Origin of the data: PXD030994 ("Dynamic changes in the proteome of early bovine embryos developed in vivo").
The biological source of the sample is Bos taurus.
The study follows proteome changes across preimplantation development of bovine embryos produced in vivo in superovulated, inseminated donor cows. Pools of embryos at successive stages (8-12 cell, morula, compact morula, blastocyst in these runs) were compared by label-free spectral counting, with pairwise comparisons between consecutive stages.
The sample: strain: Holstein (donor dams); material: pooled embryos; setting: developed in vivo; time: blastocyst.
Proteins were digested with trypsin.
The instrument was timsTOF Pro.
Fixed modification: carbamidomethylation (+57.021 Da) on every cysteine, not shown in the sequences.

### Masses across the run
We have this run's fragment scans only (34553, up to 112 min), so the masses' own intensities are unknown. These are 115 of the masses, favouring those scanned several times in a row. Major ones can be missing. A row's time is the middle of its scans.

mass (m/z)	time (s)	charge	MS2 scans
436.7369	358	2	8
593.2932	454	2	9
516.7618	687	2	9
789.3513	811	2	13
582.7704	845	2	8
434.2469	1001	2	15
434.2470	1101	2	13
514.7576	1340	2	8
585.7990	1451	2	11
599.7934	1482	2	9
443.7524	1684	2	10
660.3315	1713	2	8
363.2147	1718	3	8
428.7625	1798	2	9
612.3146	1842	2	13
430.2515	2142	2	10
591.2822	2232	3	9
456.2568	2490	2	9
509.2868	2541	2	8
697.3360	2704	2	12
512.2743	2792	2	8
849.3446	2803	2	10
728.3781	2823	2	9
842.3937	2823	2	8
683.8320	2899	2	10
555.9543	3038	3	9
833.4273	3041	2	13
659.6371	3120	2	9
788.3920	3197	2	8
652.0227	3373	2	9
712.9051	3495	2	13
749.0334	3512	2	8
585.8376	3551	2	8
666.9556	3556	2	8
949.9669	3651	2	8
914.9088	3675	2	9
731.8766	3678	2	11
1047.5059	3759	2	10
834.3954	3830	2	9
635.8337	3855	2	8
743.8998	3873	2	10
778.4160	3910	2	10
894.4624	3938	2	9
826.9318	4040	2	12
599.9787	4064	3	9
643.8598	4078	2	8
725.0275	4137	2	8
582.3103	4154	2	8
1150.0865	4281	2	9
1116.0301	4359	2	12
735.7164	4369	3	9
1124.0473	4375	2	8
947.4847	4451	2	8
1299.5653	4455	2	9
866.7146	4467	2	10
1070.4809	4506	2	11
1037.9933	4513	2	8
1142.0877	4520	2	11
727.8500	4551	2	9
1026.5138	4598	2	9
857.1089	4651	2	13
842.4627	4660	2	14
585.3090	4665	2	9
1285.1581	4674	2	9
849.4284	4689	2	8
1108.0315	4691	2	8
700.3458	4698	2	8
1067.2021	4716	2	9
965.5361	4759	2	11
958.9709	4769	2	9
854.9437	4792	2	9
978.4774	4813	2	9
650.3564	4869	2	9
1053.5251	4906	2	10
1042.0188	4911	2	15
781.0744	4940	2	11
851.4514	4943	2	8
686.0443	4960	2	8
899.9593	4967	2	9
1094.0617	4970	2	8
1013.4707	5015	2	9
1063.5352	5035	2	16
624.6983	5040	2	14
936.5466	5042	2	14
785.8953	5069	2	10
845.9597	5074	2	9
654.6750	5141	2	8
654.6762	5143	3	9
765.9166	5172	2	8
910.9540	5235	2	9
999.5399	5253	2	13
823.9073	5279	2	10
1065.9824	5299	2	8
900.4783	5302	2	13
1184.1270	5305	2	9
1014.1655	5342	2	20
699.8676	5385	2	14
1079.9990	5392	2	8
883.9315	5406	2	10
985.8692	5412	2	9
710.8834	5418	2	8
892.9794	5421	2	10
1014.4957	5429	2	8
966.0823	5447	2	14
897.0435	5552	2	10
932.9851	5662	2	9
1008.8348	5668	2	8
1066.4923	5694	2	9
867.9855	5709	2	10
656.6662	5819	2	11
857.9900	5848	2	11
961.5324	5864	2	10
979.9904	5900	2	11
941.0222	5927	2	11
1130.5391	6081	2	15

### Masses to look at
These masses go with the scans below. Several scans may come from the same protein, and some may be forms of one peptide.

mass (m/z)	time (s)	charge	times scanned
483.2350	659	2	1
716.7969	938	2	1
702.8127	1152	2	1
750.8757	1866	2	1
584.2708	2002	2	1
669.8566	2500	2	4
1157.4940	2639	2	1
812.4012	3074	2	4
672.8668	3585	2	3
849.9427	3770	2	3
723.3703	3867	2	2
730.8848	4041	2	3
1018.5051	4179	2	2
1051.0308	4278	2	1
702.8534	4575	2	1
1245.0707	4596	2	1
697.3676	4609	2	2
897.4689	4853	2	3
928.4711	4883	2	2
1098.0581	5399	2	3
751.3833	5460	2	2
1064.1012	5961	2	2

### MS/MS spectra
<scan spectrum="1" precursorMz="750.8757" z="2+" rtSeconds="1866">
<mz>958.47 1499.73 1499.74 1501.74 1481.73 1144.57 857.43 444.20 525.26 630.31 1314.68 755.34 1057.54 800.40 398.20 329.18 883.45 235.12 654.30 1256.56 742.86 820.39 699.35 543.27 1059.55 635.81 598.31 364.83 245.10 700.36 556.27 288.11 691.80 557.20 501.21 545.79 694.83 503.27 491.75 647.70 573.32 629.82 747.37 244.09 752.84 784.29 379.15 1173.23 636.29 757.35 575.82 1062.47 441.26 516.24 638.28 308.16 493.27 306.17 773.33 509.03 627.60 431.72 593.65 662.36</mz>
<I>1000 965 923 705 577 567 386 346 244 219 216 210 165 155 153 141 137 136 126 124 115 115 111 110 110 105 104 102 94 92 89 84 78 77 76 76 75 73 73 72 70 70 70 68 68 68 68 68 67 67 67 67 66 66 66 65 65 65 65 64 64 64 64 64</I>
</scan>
Assigned peaks: 699.35 is y6, 800.40 is y7, 857.43 is y8, 958.47 is y9, 1057.54 is y10, 1144.57 is y11, 1314.68 is y13, 244.09 is b3, 444.20 is b5, 543.27 is b6, 525.26 is b6-H2O, 883.45 is b10-H2O
Potential peptides:
1) GEGLSVTGTVCHVGK (prob. 99%)

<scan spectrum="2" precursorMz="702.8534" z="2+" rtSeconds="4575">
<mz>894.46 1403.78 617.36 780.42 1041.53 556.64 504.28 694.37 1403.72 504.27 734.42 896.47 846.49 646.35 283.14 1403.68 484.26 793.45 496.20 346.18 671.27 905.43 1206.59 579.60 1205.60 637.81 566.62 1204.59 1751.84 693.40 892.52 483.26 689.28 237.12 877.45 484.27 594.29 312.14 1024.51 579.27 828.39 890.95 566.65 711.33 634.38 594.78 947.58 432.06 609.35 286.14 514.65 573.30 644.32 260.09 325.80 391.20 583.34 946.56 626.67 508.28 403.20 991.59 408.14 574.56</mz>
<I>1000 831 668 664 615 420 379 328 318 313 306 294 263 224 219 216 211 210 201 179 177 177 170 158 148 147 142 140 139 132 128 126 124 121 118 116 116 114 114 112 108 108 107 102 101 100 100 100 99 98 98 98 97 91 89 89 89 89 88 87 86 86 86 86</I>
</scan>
Assigned peaks: 504.28 is y4, 617.36 is y5, 780.42 is y6, 894.46 is y7, 1041.53 is y8, 1204.59 is y9, 1024.51 is y8-NH3, 594.29 is y9-NH3++, 644.32 is y10-H2O++, 346.18 is b3-H2O, 391.20 is internal NYL, 1205.60 is y9 iso1
Potential peptides:
1) VTYFNYLSELR (prob. 99%)

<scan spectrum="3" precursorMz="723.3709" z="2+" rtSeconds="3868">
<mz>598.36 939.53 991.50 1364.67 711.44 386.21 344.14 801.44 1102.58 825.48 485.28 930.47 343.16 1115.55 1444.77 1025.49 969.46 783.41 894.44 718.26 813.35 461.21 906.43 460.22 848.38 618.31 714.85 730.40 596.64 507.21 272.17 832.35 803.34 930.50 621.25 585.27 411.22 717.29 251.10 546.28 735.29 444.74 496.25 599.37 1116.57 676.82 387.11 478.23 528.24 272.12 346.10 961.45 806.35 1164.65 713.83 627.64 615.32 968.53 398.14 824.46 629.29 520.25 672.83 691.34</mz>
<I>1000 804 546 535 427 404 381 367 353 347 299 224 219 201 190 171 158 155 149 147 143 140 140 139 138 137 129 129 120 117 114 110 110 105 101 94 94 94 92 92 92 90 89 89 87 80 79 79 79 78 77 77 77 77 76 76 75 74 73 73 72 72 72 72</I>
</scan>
Assigned peaks: 272.17 is y2, 386.21 is y3, 485.28 is y4, 598.36 is y5, 711.44 is y6, 825.48 is y7, 939.53 is y8, 1102.58 is y9, 344.14 is b3, 507.21 is b4, 621.25 is b5, 735.29 is b6, 848.38 is b7, 961.45 is b8, 718.26 is b6-NH3, 714.85 is prec-NH3++
Potential peptides:
1) DDLYNNLIVNPR (prob. 99%)
Probably co-isolated: AFLGQEAGNLADLK [z=2] - 730.40 is y7, 801.44 is y8, 930.47 is y9, 1115.55 is y11

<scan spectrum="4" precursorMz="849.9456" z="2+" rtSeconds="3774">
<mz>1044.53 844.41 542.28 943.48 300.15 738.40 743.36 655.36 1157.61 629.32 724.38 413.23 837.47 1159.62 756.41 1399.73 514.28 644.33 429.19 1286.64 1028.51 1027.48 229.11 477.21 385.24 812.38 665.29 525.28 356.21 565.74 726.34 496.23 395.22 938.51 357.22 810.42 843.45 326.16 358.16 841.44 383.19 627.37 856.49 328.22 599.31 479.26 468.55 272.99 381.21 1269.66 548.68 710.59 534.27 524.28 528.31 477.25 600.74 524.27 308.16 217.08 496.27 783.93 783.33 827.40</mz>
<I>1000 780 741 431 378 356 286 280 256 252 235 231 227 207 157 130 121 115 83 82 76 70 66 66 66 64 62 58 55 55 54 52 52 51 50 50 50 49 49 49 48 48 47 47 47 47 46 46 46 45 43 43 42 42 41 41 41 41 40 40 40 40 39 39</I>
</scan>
Assigned peaks: 629.32 is y6, 743.36 is y7, 844.41 is y8, 943.48 is y9, 1044.53 is y10, 1286.64 is y12, 1399.73 is y13, 229.11 is b2, 300.15 is b3, 413.23 is b4, 542.28 is b5, 655.36 is b6, 756.41 is b7, 1157.61 is b11, 524.28 is y5-H2O, 726.34 is y7-NH3, 827.40 is y8-NH3, 1027.48 is y10-NH3, 1269.66 is y12-NH3, 783.93 is y15-NH3++, 395.22 is b4-H2O, 524.27 is b5-H2O, 738.40 is b7-H2O, 837.47 is b8-H2O, 938.51 is b9-H2O, 514.28 is a5, 841.44 is prec-NH3++
Potential peptides:
1) DIALEITVTNSPSNPK (prob. 99%)

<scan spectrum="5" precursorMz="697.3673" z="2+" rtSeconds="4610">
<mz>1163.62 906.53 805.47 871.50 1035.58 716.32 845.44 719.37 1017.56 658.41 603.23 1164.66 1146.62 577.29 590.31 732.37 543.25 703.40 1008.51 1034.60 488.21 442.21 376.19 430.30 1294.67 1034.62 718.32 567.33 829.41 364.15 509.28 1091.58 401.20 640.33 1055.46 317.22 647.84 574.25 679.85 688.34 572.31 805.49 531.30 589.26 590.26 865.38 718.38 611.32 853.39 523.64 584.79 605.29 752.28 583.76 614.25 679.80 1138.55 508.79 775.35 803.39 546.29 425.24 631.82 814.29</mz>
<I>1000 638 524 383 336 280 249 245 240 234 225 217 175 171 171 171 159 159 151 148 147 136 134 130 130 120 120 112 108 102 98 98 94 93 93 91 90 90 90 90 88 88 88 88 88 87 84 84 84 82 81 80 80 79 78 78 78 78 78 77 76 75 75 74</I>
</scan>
Assigned peaks: 317.22 is y3, 430.30 is y4, 658.41 is y6, 805.47 is y7, 906.53 is y8, 1034.60 is y9, 1163.62 is y10, 1294.67 is y11, 647.84 is y11++, 488.21 is b4, 589.26 is b5, 1017.56 is y9-NH3, 508.79 is y9-H2O++, 509.28 is y9-NH3++, 1146.62 is y10-NH3, 718.32 is b6-H2O, 364.15 is internal TFD, 376.19 is internal FDL
Potential peptides:
1) VMEQTFDLLIGK (prob. 99%)

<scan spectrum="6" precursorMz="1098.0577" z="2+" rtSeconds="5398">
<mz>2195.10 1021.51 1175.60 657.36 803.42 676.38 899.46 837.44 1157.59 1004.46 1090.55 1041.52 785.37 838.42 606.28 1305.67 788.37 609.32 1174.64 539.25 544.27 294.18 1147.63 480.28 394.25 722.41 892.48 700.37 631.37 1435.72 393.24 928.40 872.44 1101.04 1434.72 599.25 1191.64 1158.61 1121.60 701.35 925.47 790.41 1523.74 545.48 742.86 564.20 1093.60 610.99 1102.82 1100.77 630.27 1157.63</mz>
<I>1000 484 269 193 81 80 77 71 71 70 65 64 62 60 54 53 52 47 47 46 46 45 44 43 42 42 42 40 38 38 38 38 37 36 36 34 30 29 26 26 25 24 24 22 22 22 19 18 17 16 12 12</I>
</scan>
Assigned peaks: 294.18 is y2, 480.28 is y4, 609.32 is y5, 722.41 is y6, 837.44 is y7, 1021.51 is y9, 1191.64 is y11, 1305.67 is y12, 1434.72 is y13, 1041.52 is y19++, 544.27 is b5-NH3, 657.36 is b6-NH3, 872.44 is b8-H2O, 1157.59 is b11-NH3, 1435.72 is y13 iso1
Potential peptides:
1) LYIGNLSENAVPSDLESVFK (prob. 99%)

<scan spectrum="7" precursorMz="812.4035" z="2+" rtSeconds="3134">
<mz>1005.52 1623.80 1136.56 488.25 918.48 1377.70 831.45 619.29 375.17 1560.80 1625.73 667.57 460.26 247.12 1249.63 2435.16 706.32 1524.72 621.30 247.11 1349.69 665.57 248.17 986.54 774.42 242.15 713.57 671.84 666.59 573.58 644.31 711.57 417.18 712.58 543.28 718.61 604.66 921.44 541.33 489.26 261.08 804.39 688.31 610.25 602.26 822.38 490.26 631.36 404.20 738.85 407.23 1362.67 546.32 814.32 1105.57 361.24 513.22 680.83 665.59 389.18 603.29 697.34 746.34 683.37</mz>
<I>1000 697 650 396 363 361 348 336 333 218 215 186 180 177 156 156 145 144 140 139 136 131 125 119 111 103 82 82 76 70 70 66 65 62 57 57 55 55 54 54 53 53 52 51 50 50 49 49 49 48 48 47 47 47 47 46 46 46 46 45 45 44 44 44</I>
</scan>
Assigned peaks: 361.24 is y3, 546.32 is y5, 774.42 is y7, 831.45 is y8, 918.48 is y9, 1005.52 is y10, 1136.56 is y11, 1249.63 is y12, 1377.70 is y13, 1524.72 is y14, 247.11 is b2, 375.17 is b3, 488.25 is b4, 619.29 is b5, 706.32 is b6, 407.23 is y8-H2O++, 680.83 is y13-NH3++, 602.26 is b5-NH3, 688.31 is b6-H2O, 460.26 is a4, 1623.80 is prec, 242.15 is internal QL, 389.18 is internal M(ox)QL
Potential peptides:
1) VM(ox)QLMSSGVENALTK (prob. 99%)

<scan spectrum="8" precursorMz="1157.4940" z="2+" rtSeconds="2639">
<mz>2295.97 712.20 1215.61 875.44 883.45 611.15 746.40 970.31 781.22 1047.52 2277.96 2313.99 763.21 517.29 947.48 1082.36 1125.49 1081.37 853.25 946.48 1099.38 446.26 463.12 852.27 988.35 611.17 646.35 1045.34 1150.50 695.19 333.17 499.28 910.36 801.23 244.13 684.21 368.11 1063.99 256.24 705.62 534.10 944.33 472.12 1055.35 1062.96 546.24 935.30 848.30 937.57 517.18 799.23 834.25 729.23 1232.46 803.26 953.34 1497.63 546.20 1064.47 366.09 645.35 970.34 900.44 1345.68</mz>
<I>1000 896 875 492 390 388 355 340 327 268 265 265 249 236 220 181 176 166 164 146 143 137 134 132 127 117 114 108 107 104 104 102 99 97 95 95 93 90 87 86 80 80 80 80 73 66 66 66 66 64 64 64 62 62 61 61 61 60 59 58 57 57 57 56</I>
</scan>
Assigned peaks: 333.17 is y3, 446.26 is y4, 517.29 is y5, 645.35 is y6, 746.40 is y7, 875.44 is y8, 946.48 is y9, 1047.52 is y10, 1215.61 is y12, 1062.96 is y21++, 611.15 is b5, 712.20 is b6, 799.23 is b7, 1099.38 is b10, 244.13 is y2-H2O, 499.28 is y5-H2O, 900.44 is y19-H2O++, 781.22 is b7-H2O, 852.27 is b8-H2O, 1081.37 is b10-H2O, 1082.36 is b10-NH3, 684.21 is a6, 1125.49 is prec-CH4SO++, 2313.99 is prec
Potential peptides:
1) (ac)-M(ox)M(ox)CGGTSATQPATAETQAIADK (prob. 99%)

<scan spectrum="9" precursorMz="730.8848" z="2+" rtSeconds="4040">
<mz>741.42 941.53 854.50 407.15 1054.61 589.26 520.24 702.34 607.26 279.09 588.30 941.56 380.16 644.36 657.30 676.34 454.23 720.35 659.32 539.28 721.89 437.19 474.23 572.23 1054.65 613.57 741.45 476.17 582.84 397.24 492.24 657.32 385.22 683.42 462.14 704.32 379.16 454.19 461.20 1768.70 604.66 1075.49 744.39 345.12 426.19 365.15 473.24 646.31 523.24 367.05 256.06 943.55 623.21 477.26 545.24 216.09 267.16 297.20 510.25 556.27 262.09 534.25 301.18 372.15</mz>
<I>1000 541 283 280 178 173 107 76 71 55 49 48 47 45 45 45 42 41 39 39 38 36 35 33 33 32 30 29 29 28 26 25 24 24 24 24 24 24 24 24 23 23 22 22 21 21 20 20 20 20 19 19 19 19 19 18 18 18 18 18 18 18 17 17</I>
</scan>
Assigned peaks: 644.36 is y5, 741.42 is y6, 854.50 is y7, 941.53 is y8, 1054.61 is y9, 279.09 is b2, 407.15 is b3, 520.24 is b4, 607.26 is b5, 720.35 is b6, 582.84 is y10-H2O++, 589.26 is b5-H2O, 702.34 is b6-H2O, 379.16 is a3, 492.24 is a4, 721.89 is prec-H2O++, 454.23 is internal PQEV
Potential peptides:
1) YDQLSIPQEVLR (prob. 99%)

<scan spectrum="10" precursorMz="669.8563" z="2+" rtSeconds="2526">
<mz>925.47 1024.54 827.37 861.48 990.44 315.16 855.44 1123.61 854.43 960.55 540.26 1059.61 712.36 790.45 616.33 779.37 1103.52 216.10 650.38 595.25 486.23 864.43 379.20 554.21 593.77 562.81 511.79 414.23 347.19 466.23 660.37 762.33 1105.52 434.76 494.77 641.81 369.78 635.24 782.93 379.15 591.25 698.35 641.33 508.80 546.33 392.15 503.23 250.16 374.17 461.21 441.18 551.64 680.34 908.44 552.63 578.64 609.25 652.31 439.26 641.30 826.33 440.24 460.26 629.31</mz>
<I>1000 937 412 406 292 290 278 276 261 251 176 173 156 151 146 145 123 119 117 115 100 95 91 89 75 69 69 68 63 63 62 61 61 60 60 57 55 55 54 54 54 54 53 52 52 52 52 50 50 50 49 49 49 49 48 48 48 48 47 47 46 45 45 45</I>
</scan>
Assigned peaks: 650.38 is y5, 854.43 is y7, 925.47 is y8, 1024.54 is y9, 1123.61 is y10, 216.10 is b2, 315.16 is b3, 414.23 is b4, 861.48 is y8-CH4SO, 908.44 is y8-NH3, 1059.61 is y10-CH4SO
Potential peptides:
1) SQVVAGM(ox)NYLIK (prob. 90%)

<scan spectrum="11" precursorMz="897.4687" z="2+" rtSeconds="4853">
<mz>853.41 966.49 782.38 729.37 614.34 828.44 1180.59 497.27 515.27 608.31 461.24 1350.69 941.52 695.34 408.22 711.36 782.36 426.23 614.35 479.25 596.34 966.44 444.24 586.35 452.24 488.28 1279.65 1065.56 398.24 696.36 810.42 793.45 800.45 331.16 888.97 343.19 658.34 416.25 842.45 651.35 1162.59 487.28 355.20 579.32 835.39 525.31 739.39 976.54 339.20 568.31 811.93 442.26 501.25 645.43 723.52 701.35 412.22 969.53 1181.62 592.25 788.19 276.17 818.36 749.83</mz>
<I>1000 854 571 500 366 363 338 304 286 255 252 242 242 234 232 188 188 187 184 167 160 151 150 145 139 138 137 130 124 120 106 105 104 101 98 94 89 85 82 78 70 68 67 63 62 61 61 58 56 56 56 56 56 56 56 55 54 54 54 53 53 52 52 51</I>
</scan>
Assigned peaks: 276.17 is y2, 461.24 is y4, 608.31 is y5, 695.34 is y6, 782.38 is y7, 853.41 is y8, 966.49 is y9, 1065.56 is y10, 1180.59 is y11, 1279.65 is y12, 1350.69 is y13, 331.16 is b4, 444.24 is b5, 515.27 is b6, 614.35 is b7, 729.37 is b8, 828.44 is b9, 941.52 is b10, 835.39 is y8-H2O, 1162.59 is y11-H2O, 426.23 is b5-H2O, 497.27 is b6-H2O, 596.34 is b7-H2O, 711.36 is b8-H2O, 810.42 is b9-H2O, 416.25 is a5, 487.28 is a6, 586.35 is a7, 800.45 is a9, 888.97 is prec-NH3++, 343.19 is internal ASLA
Potential peptides:
1) ATASLAVDVIASSFGQTR (prob. 99%)

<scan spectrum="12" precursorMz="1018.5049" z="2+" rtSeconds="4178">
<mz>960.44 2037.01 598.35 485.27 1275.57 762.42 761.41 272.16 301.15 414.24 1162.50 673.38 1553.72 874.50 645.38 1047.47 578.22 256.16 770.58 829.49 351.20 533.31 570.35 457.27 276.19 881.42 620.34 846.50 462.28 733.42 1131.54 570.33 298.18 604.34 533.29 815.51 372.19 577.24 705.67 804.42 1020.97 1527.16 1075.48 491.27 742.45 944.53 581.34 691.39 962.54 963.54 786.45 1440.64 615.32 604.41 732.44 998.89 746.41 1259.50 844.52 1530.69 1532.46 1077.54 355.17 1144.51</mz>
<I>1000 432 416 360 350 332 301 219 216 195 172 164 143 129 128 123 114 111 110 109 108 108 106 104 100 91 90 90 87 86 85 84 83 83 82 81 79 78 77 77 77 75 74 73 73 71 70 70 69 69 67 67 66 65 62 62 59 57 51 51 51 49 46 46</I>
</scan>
Assigned peaks: 960.44 is y9, 1075.48 is y10, 1162.50 is y11, 1275.57 is y12, 272.16 is b3, 414.24 is b5, 485.27 is b6, 598.35 is b7, 761.41 is b8, 874.50 is b9, 1144.51 is y11-H2O, 457.27 is a6, 570.35 is a7, 733.42 is a8, 846.50 is a9, 256.16 is internal AAL
Potential peptides:
1) LSAAAALYLSDPAGTCAEVR (prob. 90%)

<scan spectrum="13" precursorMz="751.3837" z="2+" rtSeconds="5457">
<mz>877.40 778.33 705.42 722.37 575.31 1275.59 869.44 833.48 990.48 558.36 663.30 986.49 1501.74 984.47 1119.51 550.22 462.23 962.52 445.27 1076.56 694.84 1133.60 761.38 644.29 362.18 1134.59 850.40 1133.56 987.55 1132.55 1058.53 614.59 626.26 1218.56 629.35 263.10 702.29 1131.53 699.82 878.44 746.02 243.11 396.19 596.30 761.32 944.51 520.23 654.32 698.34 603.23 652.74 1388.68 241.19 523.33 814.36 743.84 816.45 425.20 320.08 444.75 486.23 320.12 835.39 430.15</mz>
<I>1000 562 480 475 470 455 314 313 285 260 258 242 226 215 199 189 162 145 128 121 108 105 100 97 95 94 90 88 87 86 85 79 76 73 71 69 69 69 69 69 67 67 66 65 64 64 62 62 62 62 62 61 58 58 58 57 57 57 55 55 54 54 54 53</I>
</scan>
Assigned peaks: 462.23 is y4, 575.31 is y5, 722.37 is y6, 869.44 is y7, 984.47 is y8, 1131.53 is y9, 1218.56 is y10, 1275.59 is y11, 1388.68 is y12, 694.84 is y12++, 1501.74 is prec, 1132.55 is y9 iso1, 1133.56 is y9 iso2
Potential peptides:
1) LLGSFDFFITDAR (prob. 99%)

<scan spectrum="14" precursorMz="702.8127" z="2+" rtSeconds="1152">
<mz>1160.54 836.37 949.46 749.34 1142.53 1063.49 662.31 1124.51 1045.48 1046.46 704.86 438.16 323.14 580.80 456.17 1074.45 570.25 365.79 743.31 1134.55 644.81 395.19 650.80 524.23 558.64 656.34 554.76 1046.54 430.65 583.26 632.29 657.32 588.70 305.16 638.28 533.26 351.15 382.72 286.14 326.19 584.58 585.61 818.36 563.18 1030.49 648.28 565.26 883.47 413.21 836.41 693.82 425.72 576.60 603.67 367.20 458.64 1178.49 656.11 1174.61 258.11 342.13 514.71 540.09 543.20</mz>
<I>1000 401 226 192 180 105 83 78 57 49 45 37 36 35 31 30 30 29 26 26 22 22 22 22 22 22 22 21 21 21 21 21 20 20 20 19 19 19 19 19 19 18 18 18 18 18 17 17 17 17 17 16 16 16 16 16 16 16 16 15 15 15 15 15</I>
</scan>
Assigned peaks: 533.26 is y4, 662.31 is y5, 749.34 is y6, 836.37 is y7, 1063.49 is y9, 1160.54 is y10, 342.13 is b3, 456.17 is b4, 818.36 is y7-H2O, 1045.48 is y9-H2O, 1046.46 is y9-NH3, 1142.53 is y10-H2O, 438.16 is b4-H2O, 638.28 is b6-H2O, 258.11 is internal EQ
Potential peptides:
1) DEPNLSSEQTER (prob. 99%)

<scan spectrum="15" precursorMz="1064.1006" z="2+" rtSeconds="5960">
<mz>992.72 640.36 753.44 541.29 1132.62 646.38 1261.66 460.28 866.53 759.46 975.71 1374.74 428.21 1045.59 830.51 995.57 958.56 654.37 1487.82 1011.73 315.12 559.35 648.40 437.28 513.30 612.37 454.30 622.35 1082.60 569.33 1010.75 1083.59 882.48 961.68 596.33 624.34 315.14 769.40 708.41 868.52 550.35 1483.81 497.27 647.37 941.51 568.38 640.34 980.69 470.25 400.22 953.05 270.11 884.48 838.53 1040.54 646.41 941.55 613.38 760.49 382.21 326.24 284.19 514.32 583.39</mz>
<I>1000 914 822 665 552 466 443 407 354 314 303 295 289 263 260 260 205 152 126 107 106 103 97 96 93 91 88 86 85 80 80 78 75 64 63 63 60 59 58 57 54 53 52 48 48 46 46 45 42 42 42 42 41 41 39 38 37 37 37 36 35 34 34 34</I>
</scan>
Assigned peaks: 460.28 is y4, 559.35 is y5, 646.38 is y6, 759.46 is y7, 830.51 is y8, 958.56 is y9, 1045.59 is y10, 1132.62 is y11, 1261.66 is y12, 1374.74 is y13, 1487.82 is y14, 315.12 is b3, 428.21 is b4, 541.29 is b5, 640.36 is b6, 753.44 is b7, 866.53 is b8, 995.57 is b9, 1082.60 is b10, 622.35 is b6-H2O, 400.22 is a4, 513.30 is a5, 612.37 is a6, 838.53 is a8, 284.19 is internal VAL, 326.24 is internal LLV, 454.30 is internal QLLV, 470.25 is internal DQLL
Potential peptides:
1) ADQLLVLLESSQALSVALTR (prob. 99%)

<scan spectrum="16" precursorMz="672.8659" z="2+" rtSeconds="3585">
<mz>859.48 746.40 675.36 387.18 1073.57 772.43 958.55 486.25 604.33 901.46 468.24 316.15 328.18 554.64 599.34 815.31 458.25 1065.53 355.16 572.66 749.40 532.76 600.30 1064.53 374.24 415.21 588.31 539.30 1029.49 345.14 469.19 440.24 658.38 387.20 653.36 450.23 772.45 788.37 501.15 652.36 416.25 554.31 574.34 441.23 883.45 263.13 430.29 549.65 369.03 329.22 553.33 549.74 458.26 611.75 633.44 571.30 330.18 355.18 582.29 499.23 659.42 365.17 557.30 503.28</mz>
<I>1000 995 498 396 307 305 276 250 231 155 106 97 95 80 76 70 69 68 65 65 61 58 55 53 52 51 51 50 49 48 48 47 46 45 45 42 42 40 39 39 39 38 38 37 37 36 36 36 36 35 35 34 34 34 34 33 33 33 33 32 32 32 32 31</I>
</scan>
Assigned peaks: 503.28 is y4, 604.33 is y5, 675.36 is y6, 746.40 is y7, 859.48 is y8, 958.55 is y9, 1073.57 is y10, 387.18 is b4, 486.25 is b5, 599.34 is b6, 468.24 is b5-H2O, 652.36 is b7-H2O, 316.15 is internal SID, 328.18 is internal IDV, 345.14 is internal TEN
Potential peptides:
1) ASIDVIAATENIK (prob. 99%)

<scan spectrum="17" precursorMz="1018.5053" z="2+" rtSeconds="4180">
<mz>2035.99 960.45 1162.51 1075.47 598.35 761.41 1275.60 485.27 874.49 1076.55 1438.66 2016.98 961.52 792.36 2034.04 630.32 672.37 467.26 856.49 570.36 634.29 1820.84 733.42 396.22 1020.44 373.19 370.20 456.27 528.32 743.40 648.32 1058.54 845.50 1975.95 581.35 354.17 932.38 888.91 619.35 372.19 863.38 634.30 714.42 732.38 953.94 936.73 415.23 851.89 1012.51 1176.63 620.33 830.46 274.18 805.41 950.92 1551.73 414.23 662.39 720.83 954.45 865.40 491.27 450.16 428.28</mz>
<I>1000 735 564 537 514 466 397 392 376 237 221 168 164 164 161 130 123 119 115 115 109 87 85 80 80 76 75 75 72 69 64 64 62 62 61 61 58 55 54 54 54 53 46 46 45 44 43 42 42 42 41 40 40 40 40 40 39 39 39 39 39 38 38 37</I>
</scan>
The same precursor as scan 12 and at about the same time. Recurring here: that scan's b6, b7, b8, b9, y9, y10, y11 and y12.
Assigned peaks: 274.18 is y2, 634.29 is y5, 792.36 is y7, 960.45 is y9, 1075.47 is y10, 1162.51 is y11, 1275.60 is y12, 1438.66 is y13, 1551.73 is y14, 414.23 is b5, 485.27 is b6, 598.35 is b7, 761.41 is b8, 874.49 is b9, 961.52 is b10, 1076.55 is b11, 396.22 is b5-H2O, 467.26 is b6-H2O, 743.40 is b8-H2O, 856.49 is b9-H2O, 1058.54 is b11-H2O, 570.36 is a7, 733.42 is a8, 2035.99 is prec
Potential peptides:
1) LSAAAALYLSDPAGTCAEVR (prob. 90%)

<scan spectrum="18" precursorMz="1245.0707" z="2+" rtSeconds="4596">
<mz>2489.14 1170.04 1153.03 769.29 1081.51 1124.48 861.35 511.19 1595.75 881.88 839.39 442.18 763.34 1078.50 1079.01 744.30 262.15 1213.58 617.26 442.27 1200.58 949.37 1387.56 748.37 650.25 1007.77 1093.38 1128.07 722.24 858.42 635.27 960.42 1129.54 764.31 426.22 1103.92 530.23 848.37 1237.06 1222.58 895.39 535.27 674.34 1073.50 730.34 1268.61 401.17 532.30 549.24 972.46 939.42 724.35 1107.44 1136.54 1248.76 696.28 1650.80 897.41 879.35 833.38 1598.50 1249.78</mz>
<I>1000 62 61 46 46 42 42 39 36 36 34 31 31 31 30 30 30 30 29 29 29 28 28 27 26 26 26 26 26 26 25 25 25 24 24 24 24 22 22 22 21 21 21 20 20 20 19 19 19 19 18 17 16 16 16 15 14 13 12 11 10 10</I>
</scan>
Assigned peaks: 262.15 is y2, 724.35 is y6, 839.39 is y7, 1081.51 is y9, 401.17 is b4, 635.27 is b6, 748.37 is b7, 895.39 is b8, 1650.80 is b15, 530.23 is b5-H2O, 617.26 is b6-H2O, 730.34 is b7-H2O, 2489.14 is prec
Potential peptides:
1) ANTNFSIM(ox)PTESVEIDDALYSR (prob. 90%)

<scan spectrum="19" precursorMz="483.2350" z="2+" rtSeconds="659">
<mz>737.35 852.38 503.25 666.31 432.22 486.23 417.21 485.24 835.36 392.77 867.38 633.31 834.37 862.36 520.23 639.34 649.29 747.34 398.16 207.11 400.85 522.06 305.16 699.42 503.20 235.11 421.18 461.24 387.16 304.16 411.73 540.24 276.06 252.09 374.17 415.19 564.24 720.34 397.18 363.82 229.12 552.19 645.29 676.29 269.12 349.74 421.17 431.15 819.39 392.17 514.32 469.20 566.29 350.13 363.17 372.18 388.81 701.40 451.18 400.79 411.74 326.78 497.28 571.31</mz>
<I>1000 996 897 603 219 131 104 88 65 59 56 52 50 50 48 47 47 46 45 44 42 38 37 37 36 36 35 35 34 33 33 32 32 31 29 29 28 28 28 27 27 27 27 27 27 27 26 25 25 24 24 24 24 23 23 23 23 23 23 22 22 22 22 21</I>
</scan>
Assigned peaks: 432.22 is y3, 503.25 is y4, 666.31 is y5, 737.35 is y6, 852.38 is y7, 415.19 is y3-NH3, 486.23 is y4-NH3, 649.29 is y5-NH3, 834.37 is y7-H2O, 835.36 is y7-NH3, 207.11 is internal AY-CO, 235.11 is internal AY, 350.13 is internal DAY, 363.17 is internal YAQ, 421.17 is internal DAYA
Potential peptides:
1) LDAYAQER (prob. 99%)

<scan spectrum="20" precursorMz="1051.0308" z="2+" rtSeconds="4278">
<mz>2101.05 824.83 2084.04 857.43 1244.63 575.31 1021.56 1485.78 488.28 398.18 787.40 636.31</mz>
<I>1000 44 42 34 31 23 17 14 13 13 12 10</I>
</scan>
Assigned peaks: 488.28 is y4, 575.31 is y5, 1244.63 is y11, 857.43 is b8, 2101.05 is prec
Potential peptides:
1) GQETISQLHSAFNLSELAR (prob. 60%)

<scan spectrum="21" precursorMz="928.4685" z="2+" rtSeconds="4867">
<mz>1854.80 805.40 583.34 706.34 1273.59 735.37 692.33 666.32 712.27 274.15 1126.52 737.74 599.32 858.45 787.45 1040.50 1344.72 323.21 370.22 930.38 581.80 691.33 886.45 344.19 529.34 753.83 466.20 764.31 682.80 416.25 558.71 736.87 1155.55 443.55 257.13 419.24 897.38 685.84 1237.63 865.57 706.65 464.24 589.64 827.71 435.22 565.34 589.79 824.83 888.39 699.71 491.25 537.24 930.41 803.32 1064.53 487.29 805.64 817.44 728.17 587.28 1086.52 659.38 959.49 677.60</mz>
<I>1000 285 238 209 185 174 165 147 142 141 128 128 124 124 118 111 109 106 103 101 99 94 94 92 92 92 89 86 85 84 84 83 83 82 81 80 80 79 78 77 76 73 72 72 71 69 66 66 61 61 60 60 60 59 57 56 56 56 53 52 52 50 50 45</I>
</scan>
Assigned peaks: 706.34 is y7, 805.40 is y8, 1126.52 is y11, 1273.59 is y12, 735.37 is y14++, 583.34 is b6, 817.44 is b8, 1237.63 is b12, 565.34 is b6-H2O, 886.45 is b9-H2O
Potential peptides:
1) SVSLPVFSSFVSSQGEAK (prob. 90%)

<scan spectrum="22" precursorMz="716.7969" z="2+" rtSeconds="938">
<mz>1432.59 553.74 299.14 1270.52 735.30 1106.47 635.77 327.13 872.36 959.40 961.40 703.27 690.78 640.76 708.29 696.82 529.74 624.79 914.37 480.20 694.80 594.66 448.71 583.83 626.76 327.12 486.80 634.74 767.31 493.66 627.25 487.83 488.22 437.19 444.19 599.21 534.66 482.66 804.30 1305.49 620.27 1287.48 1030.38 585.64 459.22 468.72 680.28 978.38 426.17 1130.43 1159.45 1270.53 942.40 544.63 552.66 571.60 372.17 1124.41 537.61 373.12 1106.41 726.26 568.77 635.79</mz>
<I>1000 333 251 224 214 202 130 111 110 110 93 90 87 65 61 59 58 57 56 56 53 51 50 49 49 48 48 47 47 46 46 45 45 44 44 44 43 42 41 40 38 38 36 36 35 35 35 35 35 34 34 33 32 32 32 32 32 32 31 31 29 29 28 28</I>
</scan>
Assigned peaks: 735.30 is y6, 872.36 is y7, 959.40 is y8, 480.20 is y8++, 1106.47 is y9, 553.74 is y9++, 327.13 is b2, 914.37 is b7, 680.28 is b5-H2O, 634.74 is b10-H2O++, 299.14 is a2, 1432.59 is prec, 372.17 is internal FSH
Potential peptides:
1) YYFSHDTDEQK (prob. 99%)

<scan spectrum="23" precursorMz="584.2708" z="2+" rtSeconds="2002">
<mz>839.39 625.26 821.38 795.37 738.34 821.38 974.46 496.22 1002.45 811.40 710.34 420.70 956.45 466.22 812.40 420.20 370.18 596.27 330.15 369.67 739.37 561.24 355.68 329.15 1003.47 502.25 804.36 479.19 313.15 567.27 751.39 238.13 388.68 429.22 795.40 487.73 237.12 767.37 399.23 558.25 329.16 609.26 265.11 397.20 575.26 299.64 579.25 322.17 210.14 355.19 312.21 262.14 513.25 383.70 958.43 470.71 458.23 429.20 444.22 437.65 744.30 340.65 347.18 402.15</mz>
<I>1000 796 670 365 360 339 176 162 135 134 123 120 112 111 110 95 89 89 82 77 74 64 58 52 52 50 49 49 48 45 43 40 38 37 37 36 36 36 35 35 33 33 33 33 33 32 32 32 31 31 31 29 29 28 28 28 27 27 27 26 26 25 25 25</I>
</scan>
Assigned peaks: 329.15 is y2, 496.22 is b4, 625.26 is b5, 738.34 is b6, 369.67 is b6++, 839.39 is b7, 420.20 is b7++, 1002.45 is b8, 479.19 is b4-NH3, 821.38 is b7-H2O, 974.46 is a8, 575.26 is prec-H2O++
Potential peptides:
1) SRHDELTYF (prob. 99%)

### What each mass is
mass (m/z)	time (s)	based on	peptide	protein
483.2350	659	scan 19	LDAYAQER	FDPS
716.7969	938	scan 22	YYFSHDTDEQK	UBA6
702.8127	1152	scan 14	DEPNLSSEQTER	RSL1D1
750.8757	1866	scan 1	GEGLSVTGTVCHVGK	DHRS4
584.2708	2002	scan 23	SRHDELTYF	Cystatin domain-containing protein (A0AAA9SFS1)
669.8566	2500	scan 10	SQVVAGM(ox)NYLIK	Cystatin domain-containing protein (A0AAA9SFS1)
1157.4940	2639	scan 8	(ac)-M(ox)M(ox)CGGTSATQPATAETQAIADK	a variant or close relative of Cystatin domain-containing protein (A0AAA9SFS1)
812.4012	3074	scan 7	VM(ox)QLMSSGVENALTK	PLIN2
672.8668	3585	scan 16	ASIDVIAATENIK	ITGA6
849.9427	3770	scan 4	DIALEITVTNSPSNPK	ITGA6
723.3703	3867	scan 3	DDLYNNLIVNPR	ARG2
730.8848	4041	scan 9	YDQLSIPQEVLR	ARHGAP8
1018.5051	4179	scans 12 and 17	LSAAAALYLSDPAGTCAEVR	SLC39A4
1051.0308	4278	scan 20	GQETISQLHSAFNLSELAR (uncertain)	PLIN2, if the peptide is right
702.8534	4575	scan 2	VTYFNYLSELR	ARHGAP8
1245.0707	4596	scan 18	ANTNFSIM(ox)PTESVEIDDALYSR	UBA6
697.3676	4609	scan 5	VMEQTFDLLIGK	ARG2
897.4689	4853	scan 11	ATASLAVDVIASSFGQTR	ARG2
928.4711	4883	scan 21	SVSLPVFSSFVSSQGEAK	RSL1D1
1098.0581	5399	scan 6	LYIGNLSENAVPSDLESVFK	IGF2BP3
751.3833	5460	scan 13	LLGSFDFFITDAR	RSL1D1
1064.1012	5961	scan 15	ADQLLVLLESSQALSVALTR	SLC39A4

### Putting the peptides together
- Scans 2 and 9: 2 peptides of Rho GTPase activating protein 8 (ARHGAP8, A0AAA9TH67). These scans cover residues 239-249 and 254-265 of its 544 residues.
- Scans 3, 5 and 11: 3 peptides of Arginase-2, mitochondrial (ARG2, Q58DL1). These scans cover residues 79-90, 230-241 and 310-327 of its 354 residues.
- Scans 4 and 16: 2 peptides of Integrin alpha-6 (ITGA6, E1BFQ6). These scans cover residues 710-725 and 1016-1028 of its 1130 residues.
- Scans 8, 10 and 23: 3 peptides of Cystatin domain-containing protein (LOC514170, A0AAA9SFS1) or of its close relatives.
- Scans 12, 15 and 17: 2 peptides of Zinc transporter ZIP4 (SLC39A4, Q1KZG0). These scans cover residues 99-118 and 126-145 of its 653 residues.
- Scans 13, 14 and 21: 3 peptides of Ribosomal L1 domain-containing protein 1 (RSL1D1, A4FV97). These scans cover residues 99-110, 146-158 and 256-273 of its 482 residues.
- Scans 18 and 22: 2 peptides of Ubiquitin-like modifier-activating enzyme 6 (UBA6, F1ME38). These scans cover residues 16-37 and 1036-1046 of its 1048 residues.